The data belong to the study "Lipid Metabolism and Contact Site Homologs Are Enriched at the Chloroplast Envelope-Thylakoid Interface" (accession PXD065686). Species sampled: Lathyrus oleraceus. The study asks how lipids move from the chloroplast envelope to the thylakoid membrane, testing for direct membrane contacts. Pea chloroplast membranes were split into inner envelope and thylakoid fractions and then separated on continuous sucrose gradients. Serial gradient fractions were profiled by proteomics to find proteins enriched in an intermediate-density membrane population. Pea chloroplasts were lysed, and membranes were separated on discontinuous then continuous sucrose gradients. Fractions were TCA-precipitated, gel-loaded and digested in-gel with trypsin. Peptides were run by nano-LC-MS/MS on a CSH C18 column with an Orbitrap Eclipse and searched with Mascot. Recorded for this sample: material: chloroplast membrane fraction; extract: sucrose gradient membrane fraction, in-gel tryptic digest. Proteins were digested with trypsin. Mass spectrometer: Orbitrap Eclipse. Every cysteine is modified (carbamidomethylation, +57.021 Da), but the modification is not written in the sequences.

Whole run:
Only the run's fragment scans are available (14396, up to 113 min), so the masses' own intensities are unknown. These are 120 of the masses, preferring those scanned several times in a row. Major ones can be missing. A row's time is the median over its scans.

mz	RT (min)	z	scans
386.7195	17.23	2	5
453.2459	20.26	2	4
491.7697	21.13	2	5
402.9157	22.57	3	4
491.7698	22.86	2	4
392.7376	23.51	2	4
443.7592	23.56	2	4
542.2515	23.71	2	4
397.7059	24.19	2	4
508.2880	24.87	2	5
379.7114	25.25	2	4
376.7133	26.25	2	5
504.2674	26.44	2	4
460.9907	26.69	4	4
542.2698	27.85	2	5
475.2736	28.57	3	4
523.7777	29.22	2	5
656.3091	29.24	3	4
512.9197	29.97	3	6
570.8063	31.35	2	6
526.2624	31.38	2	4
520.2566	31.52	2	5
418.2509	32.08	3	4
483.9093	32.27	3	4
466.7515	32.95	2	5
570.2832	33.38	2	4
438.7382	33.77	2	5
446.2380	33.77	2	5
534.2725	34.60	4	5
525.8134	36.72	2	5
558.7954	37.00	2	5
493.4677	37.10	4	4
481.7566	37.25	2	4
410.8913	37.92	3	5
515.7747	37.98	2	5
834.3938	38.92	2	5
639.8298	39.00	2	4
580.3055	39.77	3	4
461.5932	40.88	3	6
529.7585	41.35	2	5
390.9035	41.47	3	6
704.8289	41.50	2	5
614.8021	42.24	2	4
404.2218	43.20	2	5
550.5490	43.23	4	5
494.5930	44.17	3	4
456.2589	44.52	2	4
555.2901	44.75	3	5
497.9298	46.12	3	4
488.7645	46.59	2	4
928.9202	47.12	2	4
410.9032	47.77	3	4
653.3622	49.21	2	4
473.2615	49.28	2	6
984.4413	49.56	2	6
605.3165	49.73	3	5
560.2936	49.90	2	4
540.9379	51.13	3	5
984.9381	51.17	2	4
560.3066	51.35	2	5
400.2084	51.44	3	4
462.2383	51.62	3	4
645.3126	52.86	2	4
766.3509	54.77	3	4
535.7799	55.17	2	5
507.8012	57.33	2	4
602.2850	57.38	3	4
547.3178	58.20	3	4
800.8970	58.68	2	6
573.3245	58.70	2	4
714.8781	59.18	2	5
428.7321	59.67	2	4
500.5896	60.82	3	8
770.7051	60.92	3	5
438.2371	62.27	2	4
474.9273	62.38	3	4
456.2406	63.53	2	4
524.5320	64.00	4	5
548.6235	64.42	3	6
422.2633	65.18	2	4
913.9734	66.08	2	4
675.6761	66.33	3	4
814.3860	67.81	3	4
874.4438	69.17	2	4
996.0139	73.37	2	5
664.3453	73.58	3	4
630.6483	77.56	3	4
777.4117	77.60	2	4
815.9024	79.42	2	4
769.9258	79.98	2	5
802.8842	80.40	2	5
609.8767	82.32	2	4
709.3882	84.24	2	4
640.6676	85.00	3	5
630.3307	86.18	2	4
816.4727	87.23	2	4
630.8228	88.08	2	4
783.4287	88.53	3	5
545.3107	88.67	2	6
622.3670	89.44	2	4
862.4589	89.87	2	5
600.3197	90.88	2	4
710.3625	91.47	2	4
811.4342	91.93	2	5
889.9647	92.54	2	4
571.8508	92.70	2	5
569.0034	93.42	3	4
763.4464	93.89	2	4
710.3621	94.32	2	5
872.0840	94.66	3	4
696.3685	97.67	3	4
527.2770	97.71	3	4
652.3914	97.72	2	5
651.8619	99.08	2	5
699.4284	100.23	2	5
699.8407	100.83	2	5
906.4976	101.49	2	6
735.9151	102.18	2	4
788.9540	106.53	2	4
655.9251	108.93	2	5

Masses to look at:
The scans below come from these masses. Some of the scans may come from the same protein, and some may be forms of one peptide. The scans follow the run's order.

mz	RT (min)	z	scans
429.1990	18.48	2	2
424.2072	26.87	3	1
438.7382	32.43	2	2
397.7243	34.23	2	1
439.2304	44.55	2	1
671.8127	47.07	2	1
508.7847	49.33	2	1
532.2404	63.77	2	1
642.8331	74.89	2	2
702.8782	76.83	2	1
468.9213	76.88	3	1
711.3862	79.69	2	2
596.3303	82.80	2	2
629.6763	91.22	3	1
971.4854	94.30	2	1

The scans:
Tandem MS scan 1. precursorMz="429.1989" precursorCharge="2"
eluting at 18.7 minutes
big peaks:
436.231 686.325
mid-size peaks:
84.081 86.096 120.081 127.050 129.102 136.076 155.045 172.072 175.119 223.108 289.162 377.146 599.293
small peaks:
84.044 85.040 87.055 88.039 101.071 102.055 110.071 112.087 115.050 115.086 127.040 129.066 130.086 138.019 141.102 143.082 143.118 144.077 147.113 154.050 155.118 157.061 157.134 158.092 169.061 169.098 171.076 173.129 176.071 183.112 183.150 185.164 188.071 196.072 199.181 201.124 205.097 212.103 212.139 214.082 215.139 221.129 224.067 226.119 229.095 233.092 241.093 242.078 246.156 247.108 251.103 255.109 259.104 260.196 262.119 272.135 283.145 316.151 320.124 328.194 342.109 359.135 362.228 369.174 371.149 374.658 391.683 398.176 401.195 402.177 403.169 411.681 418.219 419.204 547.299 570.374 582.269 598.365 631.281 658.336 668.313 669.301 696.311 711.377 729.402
Putative peptide: GNSYFNR (0.99)
Source protein: ATP synthase gamma chain, chloroplastic (ATPC, P28552)
Interpreted peaks: y1 (175.119), y2 (289.162), y3 (436.231), y4 (599.293), y5 (686.325), b2 (172.072), b3 (259.104), y1-NH3 (158.092), y2-NH3 (272.135), y3-H2O (418.219), y3-NH3 (419.204), y4-NH3 (582.269), y5-H2O (668.313), y5-NH3 (669.301), y6-H2O++ (391.683), b2-NH3 (155.045), b3-H2O (241.093), b3-NH3 (242.078), a2 (144.077), internal-SY-CO (223.108), internal-SY-H2O (233.092), internal-SY (251.103), internal-FN (262.119), immonium N (87.055), immonium R-NH3 (112.087), immonium F (120.081), immonium Y (136.076)

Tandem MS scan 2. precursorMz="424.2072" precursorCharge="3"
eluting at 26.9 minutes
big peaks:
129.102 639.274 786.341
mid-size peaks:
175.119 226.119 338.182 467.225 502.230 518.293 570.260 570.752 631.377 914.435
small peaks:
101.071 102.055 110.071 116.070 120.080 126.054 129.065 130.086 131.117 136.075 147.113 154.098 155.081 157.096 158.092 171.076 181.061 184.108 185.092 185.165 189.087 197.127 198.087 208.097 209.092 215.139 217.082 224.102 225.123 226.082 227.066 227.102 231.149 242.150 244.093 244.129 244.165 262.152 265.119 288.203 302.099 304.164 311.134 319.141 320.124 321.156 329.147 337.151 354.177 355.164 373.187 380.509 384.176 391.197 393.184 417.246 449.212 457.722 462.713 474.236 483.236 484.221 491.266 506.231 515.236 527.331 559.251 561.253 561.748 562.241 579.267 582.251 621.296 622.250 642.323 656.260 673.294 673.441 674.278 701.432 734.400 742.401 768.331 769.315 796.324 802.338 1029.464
Putative peptide: LQDKFGDEYR (0.99)
Source protein: Zinc metalloprotease egy2 (KIW84_021136, A0A9D4YCN1)
Interpreted peaks: y1 (175.119), y2 (338.182), y3 (467.225), y4 (582.251), y5 (639.274), y6 (786.341), y7 (914.435), y7++ (457.722), y8 (1029.464), y8++ (515.236), y9++ (579.267), b2 (242.150), y1-NH3 (158.092), y2-NH3 (321.156), y3-H2O (449.212), y5-NH3 (622.250), y5-H2O++ (311.134), y6-H2O (768.331), y6-NH3 (769.315), y8-H2O++ (506.231), y9-H2O++ (570.260), y9-NH3++ (570.752), b2-NH3 (225.123), internal-QD (244.093), internal-DK (244.129), internal-GDE (302.099), internal-FGD (320.124), internal-DKF (391.197), immonium Q (101.071), immonium E (102.055), immonium F (120.080), immonium Y (136.075)

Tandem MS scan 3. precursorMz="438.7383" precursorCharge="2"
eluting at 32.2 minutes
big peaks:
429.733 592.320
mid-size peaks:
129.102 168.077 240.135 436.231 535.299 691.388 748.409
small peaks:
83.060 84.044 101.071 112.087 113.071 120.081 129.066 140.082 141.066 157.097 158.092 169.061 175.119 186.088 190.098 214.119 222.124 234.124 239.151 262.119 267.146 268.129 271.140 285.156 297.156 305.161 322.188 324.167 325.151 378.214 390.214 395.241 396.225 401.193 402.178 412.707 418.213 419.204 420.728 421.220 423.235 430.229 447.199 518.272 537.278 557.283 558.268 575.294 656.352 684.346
Putative peptide: QGVGVNFR (0.99)
Source protein: Photosystem I reaction center subunit II, chloroplastic (KIW84_046436, A0A9D4XR09)
Interpreted peaks: y1 (175.119), y2 (322.188), y3 (436.231), y4 (535.299), y5 (592.320), y6 (691.388), y7 (748.409), b2 (186.088), b3 (285.156), y2-NH3 (305.161), y3-NH3 (419.204), y4-NH3 (518.272), y5-NH3 (575.294), b2-H2O (168.077), b2-NH3 (169.061), b3-H2O (267.146), b3-NH3 (268.129), b4-H2O (324.167), b4-NH3 (325.151), b5-H2O (423.235), b6-H2O (537.278), b7-H2O (684.346), a1 (101.071), a2 (158.092), precursor-H2O++ (429.733), precursor-NH3++ (430.229), internal-GV-CO (129.102), internal-GV (157.097), internal-VN (214.119), internal-NF-CO (234.124), internal-NF (262.119), internal-GVN (271.140), immonium Q-NH3 (84.044), immonium R-NH3 (112.087), immonium F (120.081)

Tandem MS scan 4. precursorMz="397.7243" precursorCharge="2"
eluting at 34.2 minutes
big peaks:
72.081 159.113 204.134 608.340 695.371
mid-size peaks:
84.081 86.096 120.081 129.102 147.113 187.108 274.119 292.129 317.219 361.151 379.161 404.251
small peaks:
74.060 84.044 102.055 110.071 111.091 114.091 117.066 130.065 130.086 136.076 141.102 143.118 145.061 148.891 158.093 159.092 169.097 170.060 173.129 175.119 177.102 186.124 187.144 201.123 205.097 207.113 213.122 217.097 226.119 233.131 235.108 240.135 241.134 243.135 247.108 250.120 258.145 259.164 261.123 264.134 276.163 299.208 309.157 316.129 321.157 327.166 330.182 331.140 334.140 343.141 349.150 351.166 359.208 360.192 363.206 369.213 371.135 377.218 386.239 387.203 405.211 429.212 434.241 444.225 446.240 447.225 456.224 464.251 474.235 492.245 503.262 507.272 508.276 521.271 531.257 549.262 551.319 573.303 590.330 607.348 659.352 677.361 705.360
Putative peptide: VSGFSIGK (0.99)
Source protein: Transmembrane protein (KIW84_010389, A0A9D5BDN5)
Interpreted peaks: y1 (147.113), y2 (204.134), y3 (317.219), y4 (404.251), y5 (551.319), y5++ (276.163), y6 (608.340), y7 (695.371), b2 (187.108), y1-H2O (129.102), y1-NH3 (130.086), y2-H2O (186.124), y3-H2O (299.208), y4-H2O (386.239), y6-H2O (590.330), y7-H2O (677.361), b2-H2O (169.097), b3-H2O (226.119), b6-H2O (573.303), a2 (159.113), internal-SG-CO (117.066), internal-SG (145.061), internal-SI-CO (173.129), internal-GF-CO (177.102), internal-SI (201.123), internal-GF (205.097), internal-FS-CO (207.113), internal-FS-H2O (217.097), internal-FS (235.108), internal-SIG-H2O (240.135), internal-SIG (258.145), internal-SGF-H2O (274.119), internal-SGF (292.129), internal-SGFS (379.161), internal-GFSI (405.211), immonium V (72.081), immonium K-NH3 (84.081), immonium L/I (86.096), immonium F (120.081)

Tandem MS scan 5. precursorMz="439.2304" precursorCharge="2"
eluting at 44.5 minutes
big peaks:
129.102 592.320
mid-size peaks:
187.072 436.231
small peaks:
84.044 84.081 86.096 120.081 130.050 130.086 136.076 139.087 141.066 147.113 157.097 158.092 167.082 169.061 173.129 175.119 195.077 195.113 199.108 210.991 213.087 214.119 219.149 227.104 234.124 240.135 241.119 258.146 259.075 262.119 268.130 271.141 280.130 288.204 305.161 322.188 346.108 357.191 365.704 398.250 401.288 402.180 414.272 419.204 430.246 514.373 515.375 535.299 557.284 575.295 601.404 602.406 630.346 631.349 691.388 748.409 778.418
Against scan 3, the neutral mass is about 0.98 Da heavier. The peaks in common include that scan's y1, y2, y3, y4, y5, y6 and y7. Shifted by that mass: that scan's b2 to 187.072.
Putative peptide: Q[+0.9840]GVGVNFR (0.99)
Source protein: Photosystem I reaction center subunit II, chloroplastic (KIW84_046436, A0A9D4XR09)
Interpreted peaks: y1 (175.119), y2 (322.188), y3 (436.231), y4 (535.299), y5 (592.320), y6 (691.388), y7 (748.409), b2 (187.072), y1-NH3 (158.092), y2-NH3 (305.161), y3-NH3 (419.204), y5-NH3 (575.295), b2-H2O (169.061), b3-H2O (268.130), a3 (258.146), internal-GV-CO (129.102), internal-GV (157.097), internal-VN (214.119), internal-NF-CO (234.124), internal-NF (262.119), internal-GVN (271.141), immonium F (120.081)

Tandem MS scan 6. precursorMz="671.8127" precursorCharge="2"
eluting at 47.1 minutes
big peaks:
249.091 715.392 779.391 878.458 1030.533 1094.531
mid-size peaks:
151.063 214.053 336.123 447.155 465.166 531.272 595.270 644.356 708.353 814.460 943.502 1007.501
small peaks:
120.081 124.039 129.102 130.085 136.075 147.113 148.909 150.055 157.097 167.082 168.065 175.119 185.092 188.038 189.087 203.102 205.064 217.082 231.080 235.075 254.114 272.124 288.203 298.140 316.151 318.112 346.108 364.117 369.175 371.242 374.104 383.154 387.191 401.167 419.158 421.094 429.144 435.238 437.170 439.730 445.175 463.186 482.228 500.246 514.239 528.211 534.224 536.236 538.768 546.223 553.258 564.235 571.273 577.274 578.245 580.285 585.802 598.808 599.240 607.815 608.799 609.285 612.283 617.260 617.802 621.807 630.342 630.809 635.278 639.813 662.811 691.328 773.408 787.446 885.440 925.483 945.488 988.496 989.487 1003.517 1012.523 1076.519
Putative peptide: TM[+15.9949]SEVALCM[+15.9949]LR (0.99)
Source protein: Uncharacterized protein (KIW84_034204, A0A9D4Y2V5)
Interpreted peaks: y1 (175.119), y2 (288.203), y3 (435.238), y4 (595.270), y5 (708.353), y6 (779.391), y7 (878.458), y7++ (439.730), y8 (1007.501), y9 (1094.531), b2 (249.091), b3 (336.123), b4 (465.166), b5 (564.235), y3-CH4SO (371.242), y4-CH4SO (531.272), y4-NH3 (578.245), y5-CH4SO (644.356), y5-NH3 (691.328), y6-CH4SO (715.392), y7-CH4SO (814.460), y8-CH4SO (943.502), y8-H2O (989.487), y9-CH4SO (1030.533), y9-H2O (1076.519), y9-H2O++ (538.768), y10-H2O++ (612.283), b2-CH4SO (185.092), b2-H2O (231.080), b3-CH4SO (272.124), b3-H2O (318.112), b4-CH4SO (401.167), b4-H2O (447.155), b5-H2O (546.223), b6-CH4SO (571.273), b6-H2O (617.260), a4 (437.170), a5 (536.236), precursor-CH4SO++ (639.813), precursor-H2O++ (662.811), internal-SE-CO (189.087), internal-SE (217.082), internal-M[+15.9949]S (235.075), internal-SEV-H2O (298.140), internal-SEV (316.151), internal-M[+15.9949]SE-H2O (346.108), internal-M[+15.9949]SE (364.117), internal-SEVA (387.191), internal-M[+15.9949]SEV (463.186)

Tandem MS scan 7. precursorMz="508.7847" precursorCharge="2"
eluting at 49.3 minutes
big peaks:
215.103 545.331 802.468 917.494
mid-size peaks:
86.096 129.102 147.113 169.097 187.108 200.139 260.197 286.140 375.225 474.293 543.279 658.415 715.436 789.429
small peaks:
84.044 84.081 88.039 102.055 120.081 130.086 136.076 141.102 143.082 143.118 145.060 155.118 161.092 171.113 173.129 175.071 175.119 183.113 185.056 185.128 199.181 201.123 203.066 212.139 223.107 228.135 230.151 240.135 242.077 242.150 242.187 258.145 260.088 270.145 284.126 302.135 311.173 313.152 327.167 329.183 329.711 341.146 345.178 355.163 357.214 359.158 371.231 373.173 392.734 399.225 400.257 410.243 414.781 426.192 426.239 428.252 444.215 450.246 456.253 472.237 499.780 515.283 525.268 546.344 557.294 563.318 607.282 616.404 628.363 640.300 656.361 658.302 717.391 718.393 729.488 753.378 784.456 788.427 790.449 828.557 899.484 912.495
Putative peptide: VDSGIAVDLK (0.99)
Source protein: Protein TRIGALACTOSYLDIACYLGLYCEROL 4, chloroplastic (KIW84_014172, A0A9D5BMH1)
Interpreted peaks: y1 (147.113), y2 (260.197), y3 (375.225), y4 (474.293), y5 (545.331), y6 (658.415), y6++ (329.711), y7 (715.436), y8 (802.468), y9 (917.494), b2 (215.103), b3 (302.135), b4 (359.158), b5 (472.237), b6 (543.279), y1-H2O (129.102), y1-NH3 (130.086), y2-H2O (242.187), y3-H2O (357.214), y8-H2O (784.456), y8-H2O++ (392.734), y9-H2O (899.484), y9-H2O++ (450.246), b3-H2O (284.126), b4-H2O (341.146), b6-H2O (525.268), a2 (187.108), a6 (515.283), precursor-H2O++ (499.780), internal-GI-CO (143.118), internal-SG (145.060), internal-GI (171.113), internal-DS-CO (175.071), internal-DS-H2O (185.056), internal-IA (185.128), internal-DS (203.066), internal-SGI-H2O (240.135), internal-DSG-H2O (242.077), internal-GIA (242.150), internal-SGI (258.145), internal-DSG (260.088), internal-AVD (286.140), internal-SGIA (329.183), internal-DSGI (373.173), internal-IAVD (399.225), immonium K-NH3 (84.081), immonium L/I (86.096), immonium D (88.039)

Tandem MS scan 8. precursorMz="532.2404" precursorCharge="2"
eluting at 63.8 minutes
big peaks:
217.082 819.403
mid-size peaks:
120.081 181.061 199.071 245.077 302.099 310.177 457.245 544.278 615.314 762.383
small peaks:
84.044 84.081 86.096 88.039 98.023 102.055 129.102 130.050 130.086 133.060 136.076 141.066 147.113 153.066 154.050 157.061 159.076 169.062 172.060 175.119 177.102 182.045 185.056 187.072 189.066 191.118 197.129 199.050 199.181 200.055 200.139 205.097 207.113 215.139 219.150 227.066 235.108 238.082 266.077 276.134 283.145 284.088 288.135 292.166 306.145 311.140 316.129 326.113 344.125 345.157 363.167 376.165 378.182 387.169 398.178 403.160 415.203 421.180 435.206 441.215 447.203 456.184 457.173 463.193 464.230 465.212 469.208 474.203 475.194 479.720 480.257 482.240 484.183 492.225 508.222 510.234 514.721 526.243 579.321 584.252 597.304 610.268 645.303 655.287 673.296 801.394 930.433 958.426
Putative peptide: DEGFASFYK (0.99)
Source protein: Uncharacterized protein (KIW84_034204, A0A9D4Y2V5)
Interpreted peaks: y1 (147.113), y2 (310.177), y3 (457.245), y4 (544.278), y5 (615.314), y6 (762.383), y7 (819.403), b2 (245.077), b3 (302.099), y1-H2O (129.102), y1-NH3 (130.086), y2-H2O (292.166), y5-H2O (597.304), y7-H2O (801.394), y8-H2O (930.433), b2-H2O (227.066), b3-H2O (284.088), a1 (88.039), a2 (217.082), internal-AS-H2O (141.066), internal-AS (159.076), internal-EG-H2O (169.062), internal-GF-CO (177.102), internal-EG (187.072), internal-GF (205.097), internal-SF-CO (207.113), internal-SF (235.108), internal-GFA (276.134), internal-FY-CO (283.145), internal-FAS-H2O (288.135), internal-FAS (306.145), internal-FY (311.140), internal-GFAS (363.167), internal-ASFY (469.208), immonium E-H2O (84.044), immonium K-NH3 (84.081), immonium E (102.055), immonium F (120.081), immonium Y (136.076)

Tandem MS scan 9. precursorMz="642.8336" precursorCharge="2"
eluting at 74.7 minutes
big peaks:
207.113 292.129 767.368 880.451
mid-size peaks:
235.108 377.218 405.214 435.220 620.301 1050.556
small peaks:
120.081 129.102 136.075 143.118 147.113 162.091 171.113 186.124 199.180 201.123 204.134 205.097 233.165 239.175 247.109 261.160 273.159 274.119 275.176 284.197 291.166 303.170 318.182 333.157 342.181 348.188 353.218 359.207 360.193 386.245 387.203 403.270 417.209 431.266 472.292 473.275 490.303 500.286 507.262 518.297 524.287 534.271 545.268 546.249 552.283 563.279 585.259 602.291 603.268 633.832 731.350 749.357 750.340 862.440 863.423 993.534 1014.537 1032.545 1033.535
Putative peptide: SFGLIFGQSGSGK (0.99)
Source protein: ABC transporter I member 11 (KIW84_035469, A0A9D4Y1D5)
Interpreted peaks: y1 (147.113), y2 (204.134), y3 (291.166), y4 (348.188), y5 (435.220), y6 (563.279), y7 (620.301), y8 (767.368), y9 (880.451), y10 (993.534), y11 (1050.556), b2 (235.108), b3 (292.129), b4 (405.214), b5 (518.297), y1-H2O (129.102), y2-H2O (186.124), y3-H2O (273.159), y5-H2O (417.209), y6-H2O (545.268), y6-NH3 (546.249), y7-H2O (602.291), y7-NH3 (603.268), y8-H2O (749.357), y8-NH3 (750.340), y9-H2O (862.440), y9-NH3 (863.423), y11-H2O (1032.545), y11-NH3 (1033.535), b3-H2O (274.119), b4-H2O (387.203), b5-H2O (500.286), a2 (207.113), a4 (377.218), a5 (490.303), precursor-H2O++ (633.832), internal-GL-CO (143.118), internal-GL (171.113), internal-FG (205.097), internal-IF-CO (233.165), internal-IF (261.160), internal-GLI (284.197), internal-FGL (318.182), internal-FGQ (333.157), internal-FGLI (431.266), immonium F (120.081)

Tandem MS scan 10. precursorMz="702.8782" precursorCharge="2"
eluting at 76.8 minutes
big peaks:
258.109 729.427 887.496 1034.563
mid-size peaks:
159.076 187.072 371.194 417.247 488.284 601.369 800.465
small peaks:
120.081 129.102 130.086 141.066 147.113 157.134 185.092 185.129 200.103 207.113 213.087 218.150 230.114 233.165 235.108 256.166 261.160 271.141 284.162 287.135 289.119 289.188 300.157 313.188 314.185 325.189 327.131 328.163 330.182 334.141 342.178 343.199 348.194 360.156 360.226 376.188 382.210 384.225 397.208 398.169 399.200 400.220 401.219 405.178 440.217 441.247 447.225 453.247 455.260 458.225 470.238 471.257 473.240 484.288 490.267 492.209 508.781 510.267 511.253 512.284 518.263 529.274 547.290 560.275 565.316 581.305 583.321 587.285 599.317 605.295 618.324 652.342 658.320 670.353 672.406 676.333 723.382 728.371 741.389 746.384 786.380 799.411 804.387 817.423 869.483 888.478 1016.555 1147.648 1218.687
Putative peptide: DAALFSAGAIAGAAAK (0.99)
Source protein: Uncharacterized protein (KIW84_034204, A0A9D4Y2V5)
Interpreted peaks: y1 (147.113), y2 (218.150), y3 (289.188), y4 (360.226), y5 (417.247), y6 (488.284), y7 (601.369), y8 (672.406), y9 (729.427), y10 (800.465), y11 (887.496), y12 (1034.563), y13 (1147.648), y14 (1218.687), b2 (187.072), b3 (258.109), b4 (371.194), b5 (518.263), b6 (605.295), b7 (676.333), b9 (804.387), y1-H2O (129.102), y1-NH3 (130.086), y4-NH3 (343.199), y5-NH3 (400.220), y6-NH3 (471.257), y11-H2O (869.483), y12-H2O (1016.555), y12-H2O++ (508.781), b6-H2O (587.285), b7-H2O (658.320), b9-H2O (786.380), a2 (159.076), a3 (230.114), a5 (490.267), internal-AL-CO (157.134), internal-AL (185.129), internal-AGA (200.103), internal-FS-CO (207.113), internal-LF-CO (233.165), internal-FS (235.108), internal-AAL (256.166), internal-LF (261.160), internal-AGAA (271.141), internal-SAGA (287.135), internal-AGAI (313.188), internal-LFS-H2O (330.182), internal-LFS (348.194), immonium F (120.081)

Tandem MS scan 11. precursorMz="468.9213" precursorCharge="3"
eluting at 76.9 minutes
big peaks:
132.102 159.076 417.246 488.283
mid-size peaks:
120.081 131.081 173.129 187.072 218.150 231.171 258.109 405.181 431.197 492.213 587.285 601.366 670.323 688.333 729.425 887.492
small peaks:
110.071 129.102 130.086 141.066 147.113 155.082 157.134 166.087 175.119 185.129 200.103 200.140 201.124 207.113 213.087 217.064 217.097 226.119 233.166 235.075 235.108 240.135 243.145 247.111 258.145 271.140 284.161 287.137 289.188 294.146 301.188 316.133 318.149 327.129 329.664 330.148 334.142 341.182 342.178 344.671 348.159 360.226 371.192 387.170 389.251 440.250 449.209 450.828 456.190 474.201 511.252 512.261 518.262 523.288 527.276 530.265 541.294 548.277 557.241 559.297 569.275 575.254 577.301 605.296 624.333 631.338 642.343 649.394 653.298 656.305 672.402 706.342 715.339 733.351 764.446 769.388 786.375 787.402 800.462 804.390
The same neutral mass as scan 10, at another charge and at about the same time. The peaks in common include scan 10's y4, y5, y6, y7, y8, y9, y10 and y11.
Putative peptide: DAALFSAGAIAGAAAK (0.99)
Source protein: Uncharacterized protein (KIW84_034204, A0A9D4Y2V5)
Interpreted peaks: y1 (147.113), y2 (218.150), y3 (289.188), y4 (360.226), y5 (417.246), y6 (488.283), y7 (601.366), y7++ (301.188), y8 (672.402), y9 (729.425), y10 (800.462), y11 (887.492), b2 (187.072), b3 (258.109), b4 (371.192), b5 (518.262), b6 (605.296), b8 (733.351), b9 (804.390), y1-H2O (129.102), y1-NH3 (130.086), y2-H2O (200.140), y2-NH3 (201.124), b6-H2O (587.285), b8-H2O (715.339), b9-H2O (786.375), a2 (159.076), a6 (577.301), internal-AL-CO (157.134), internal-AL (185.129), internal-AGA (200.103), internal-FS-CO (207.113), internal-FS-H2O (217.097), internal-FS (235.108), internal-AGAA (271.140), internal-SAGA (287.137), immonium F (120.081)
Likely co-fragmented peptide: SAVM[+15.9949]SLTVL (2+), giving y1 (132.102), y2 (231.171), b3 (258.145), b4 (405.181), b5 (492.213), b7 (706.342)

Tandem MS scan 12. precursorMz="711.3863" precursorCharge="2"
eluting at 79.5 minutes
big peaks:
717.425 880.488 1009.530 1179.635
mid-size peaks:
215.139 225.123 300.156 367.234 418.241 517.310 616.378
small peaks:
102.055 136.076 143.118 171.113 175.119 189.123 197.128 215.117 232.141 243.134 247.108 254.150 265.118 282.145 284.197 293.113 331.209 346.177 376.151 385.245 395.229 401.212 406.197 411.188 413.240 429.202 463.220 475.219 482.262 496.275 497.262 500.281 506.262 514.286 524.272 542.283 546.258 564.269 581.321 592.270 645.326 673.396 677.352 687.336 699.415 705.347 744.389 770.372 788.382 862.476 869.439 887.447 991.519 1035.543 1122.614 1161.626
Putative peptide: ELGLEYTVVSVGR (0.99)
Source protein: ATP synthase gamma chain, chloroplastic (ATPC, P28552)
Interpreted peaks: y1 (175.119), y2 (232.141), y3 (331.209), y4 (418.241), y5 (517.310), y6 (616.378), y7 (717.425), y8 (880.488), y9 (1009.530), y10 (1122.614), y11 (1179.635), b2 (243.134), b3 (300.156), b4 (413.240), b5 (542.283), b6 (705.347), y2-NH3 (215.117), y4-NH3 (401.212), y5-NH3 (500.281), y7-H2O (699.415), y8-H2O (862.476), y9-H2O (991.519), y11-H2O (1161.626), y11-H2O++ (581.321), b2-H2O (225.123), b3-H2O (282.145), b4-H2O (395.229), b5-H2O (524.272), b6-H2O (687.336), b7-H2O (788.382), b8-H2O (887.447), a1 (102.055), a2 (215.139), a4 (385.245), a5 (514.286), a6 (677.352), internal-LG-CO (143.118), internal-LG (171.113), internal-YT-H2O (247.108), internal-YT (265.118), internal-LGL (284.197), internal-EY (293.113), internal-LEY (406.197), internal-GLEY (463.220), immonium Y (136.076)

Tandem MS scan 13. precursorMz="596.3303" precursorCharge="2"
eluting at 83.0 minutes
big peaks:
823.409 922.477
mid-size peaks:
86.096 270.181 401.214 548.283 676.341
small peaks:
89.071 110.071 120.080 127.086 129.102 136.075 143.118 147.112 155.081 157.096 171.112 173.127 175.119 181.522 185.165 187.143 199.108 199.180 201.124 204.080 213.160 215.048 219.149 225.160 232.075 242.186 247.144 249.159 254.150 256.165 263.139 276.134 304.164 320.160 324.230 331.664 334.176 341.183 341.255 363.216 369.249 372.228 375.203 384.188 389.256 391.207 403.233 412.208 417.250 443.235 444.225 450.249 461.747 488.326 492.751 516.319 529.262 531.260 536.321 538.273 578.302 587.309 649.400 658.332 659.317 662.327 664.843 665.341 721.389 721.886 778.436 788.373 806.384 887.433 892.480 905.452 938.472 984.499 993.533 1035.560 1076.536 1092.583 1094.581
Putative peptide: VGIVFQFPER (0.99)
Source protein: ABC transporter I member 11 (KIW84_035469, A0A9D4Y1D5)
Interpreted peaks: y1 (175.119), y2 (304.164), y3 (401.214), y4 (548.283), y5 (676.341), y6 (823.409), y6++ (412.208), y7 (922.477), y7++ (461.747), y8 (1035.560), y9 (1092.583), b2 (157.096), b3 (270.181), b4 (369.249), b5 (516.319), y3-NH3 (384.188), y4-NH3 (531.260), y5-H2O (658.332), y5-NH3 (659.317), y6-NH3 (806.384), y7-NH3 (905.452), a2 (129.102), a3 (242.186), a4 (341.255), a5 (488.326), internal-GI-CO (143.118), internal-GI (171.112), internal-IV-CO (185.165), internal-IV (213.160), internal-VF-CO (219.149), internal-VF (247.144), internal-FQ (276.134), internal-VFQ (375.203), internal-GIVF (417.250), immonium L/I (86.096), immonium F (120.080)

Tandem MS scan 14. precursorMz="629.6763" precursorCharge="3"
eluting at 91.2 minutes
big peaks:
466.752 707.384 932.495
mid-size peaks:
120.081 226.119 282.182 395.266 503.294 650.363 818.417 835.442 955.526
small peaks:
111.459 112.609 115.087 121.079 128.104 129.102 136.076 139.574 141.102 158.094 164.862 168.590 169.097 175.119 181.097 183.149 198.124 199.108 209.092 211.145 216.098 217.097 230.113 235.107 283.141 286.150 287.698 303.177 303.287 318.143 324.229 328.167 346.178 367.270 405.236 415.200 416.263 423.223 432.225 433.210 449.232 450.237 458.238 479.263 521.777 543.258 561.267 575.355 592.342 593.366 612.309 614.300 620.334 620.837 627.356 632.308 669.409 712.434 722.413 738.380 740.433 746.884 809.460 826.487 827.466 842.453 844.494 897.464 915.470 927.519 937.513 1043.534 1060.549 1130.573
Putative peptide: APLLPTFSQPQGFSLQR (0.99)
Source protein: Protein TRIGALACTOSYLDIACYLGLYCEROL 4, chloroplastic (KIW84_014172, A0A9D5BMH1)
Interpreted peaks: y1 (175.119), y2 (303.177), y3 (416.263), y4 (503.294), y5 (650.363), y6 (707.384), y7 (835.442), y8 (932.495), y8++ (466.752), y9 (1060.549), y13++ (746.884), b2 (169.097), b3 (282.182), b4 (395.266), b6 (593.366), b7 (740.433), b8 (827.466), b9 (955.526), y1-NH3 (158.094), y2-NH3 (286.150), y7-NH3 (818.417), y8-NH3 (915.470), y8-NH3++ (458.238), y9-NH3 (1043.534), y9-H2O++ (521.777), b6-H2O (575.355), b8-H2O (809.460), b9-H2O (937.513), a2 (141.102), a4 (367.270), internal-PT-H2O (181.097), internal-PL-CO (183.149), internal-QP-CO (198.124), internal-PT (199.108), internal-PL (211.145), internal-SQ (216.098), internal-FS-H2O (217.097), internal-QP (226.119), internal-FS (235.107), internal-PQG (283.141), internal-PLL (324.229), internal-PTF-H2O (328.167), internal-PTF (346.178), internal-PTFS (433.210), internal-PTFSQ (561.267), immonium F (120.081)

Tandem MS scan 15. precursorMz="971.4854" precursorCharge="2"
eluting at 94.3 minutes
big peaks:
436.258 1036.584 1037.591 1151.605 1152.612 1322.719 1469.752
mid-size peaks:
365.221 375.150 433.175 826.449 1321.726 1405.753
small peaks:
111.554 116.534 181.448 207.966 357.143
Putative peptide: STGEVM[+15.9949]GIDPLYNIAFAK (0.90)
Source protein: Carbamoyl phosphate synthase arginine-specific large chain, chloroplastic (KIW84_057661, A0A9D5AP59)
Interpreted peaks: y3 (365.221), y4 (436.258), y7 (826.449), y9 (1036.584), y10 (1151.605), y12 (1321.726), b4 (375.150), b4-H2O (357.143), internal-GEVM[+15.9949] (433.175), y9 13C (1037.591), y12 13C (1322.719)

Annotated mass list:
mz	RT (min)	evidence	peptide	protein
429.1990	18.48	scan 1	GNSYFNR	ATPC
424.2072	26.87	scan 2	LQDKFGDEYR	Zinc metalloprotease egy2 (A0A9D4YCN1)
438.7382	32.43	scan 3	QGVGVNFR	Photosystem I reaction center subunit II, chloroplastic (A0A9D4XR09)
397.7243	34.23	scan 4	VSGFSIGK	Transmembrane protein (A0A9D5BDN5)
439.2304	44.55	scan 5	Q[+0.9840]GVGVNFR	Photosystem I reaction center subunit II, chloroplastic (A0A9D4XR09)
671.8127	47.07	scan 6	TM[+15.9949]SEVALCM[+15.9949]LR	Uncharacterized protein (A0A9D4Y2V5)
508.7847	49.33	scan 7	VDSGIAVDLK	Protein TRIGALACTOSYLDIACYLGLYCEROL 4, chloroplastic (A0A9D5BMH1)
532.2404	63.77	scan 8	DEGFASFYK	Uncharacterized protein (A0A9D4Y2V5)
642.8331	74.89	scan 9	SFGLIFGQSGSGK	ABC transporter I member 11 (A0A9D4Y1D5)
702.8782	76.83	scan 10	DAALFSAGAIAGAAAK	Uncharacterized protein (A0A9D4Y2V5)
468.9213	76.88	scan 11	DAALFSAGAIAGAAAK	Uncharacterized protein (A0A9D4Y2V5)
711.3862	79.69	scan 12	ELGLEYTVVSVGR	ATPC
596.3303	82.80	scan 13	VGIVFQFPER	ABC transporter I member 11 (A0A9D4Y1D5)
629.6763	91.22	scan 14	APLLPTFSQPQGFSLQR	Protein TRIGALACTOSYLDIACYLGLYCEROL 4, chloroplastic (A0A9D5BMH1)
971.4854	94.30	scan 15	STGEVM[+15.9949]GIDPLYNIAFAK	Carbamoyl phosphate synthase arginine-specific large chain, chloroplastic (A0A9D5AP59)

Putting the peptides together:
- Scans 1 and 12: 2 peptides of ATP synthase gamma chain, chloroplastic (ATPC, P28552). These scans cover residues 160-172 and 174-180 of its 376 residues.
- Scans 6, 8, 10 and 11: 3 peptides of Uncharacterized protein (KIW84_034204, A0A9D4Y2V5). These scans cover residues 108-123 and 244-263 of its 406 residues.
- Scans 7 and 14: 2 peptides of Protein TRIGALACTOSYLDIACYLGLYCEROL 4, chloroplastic (KIW84_014172, A0A9D5BMH1). These scans cover residues 61-77 and 516-525 of its 572 residues.
- Scans 9 and 13: 2 peptides of ABC transporter I member 11 (KIW84_035469, A0A9D4Y1D5). These scans cover residues 94-106 and 147-156 of its 293 residues.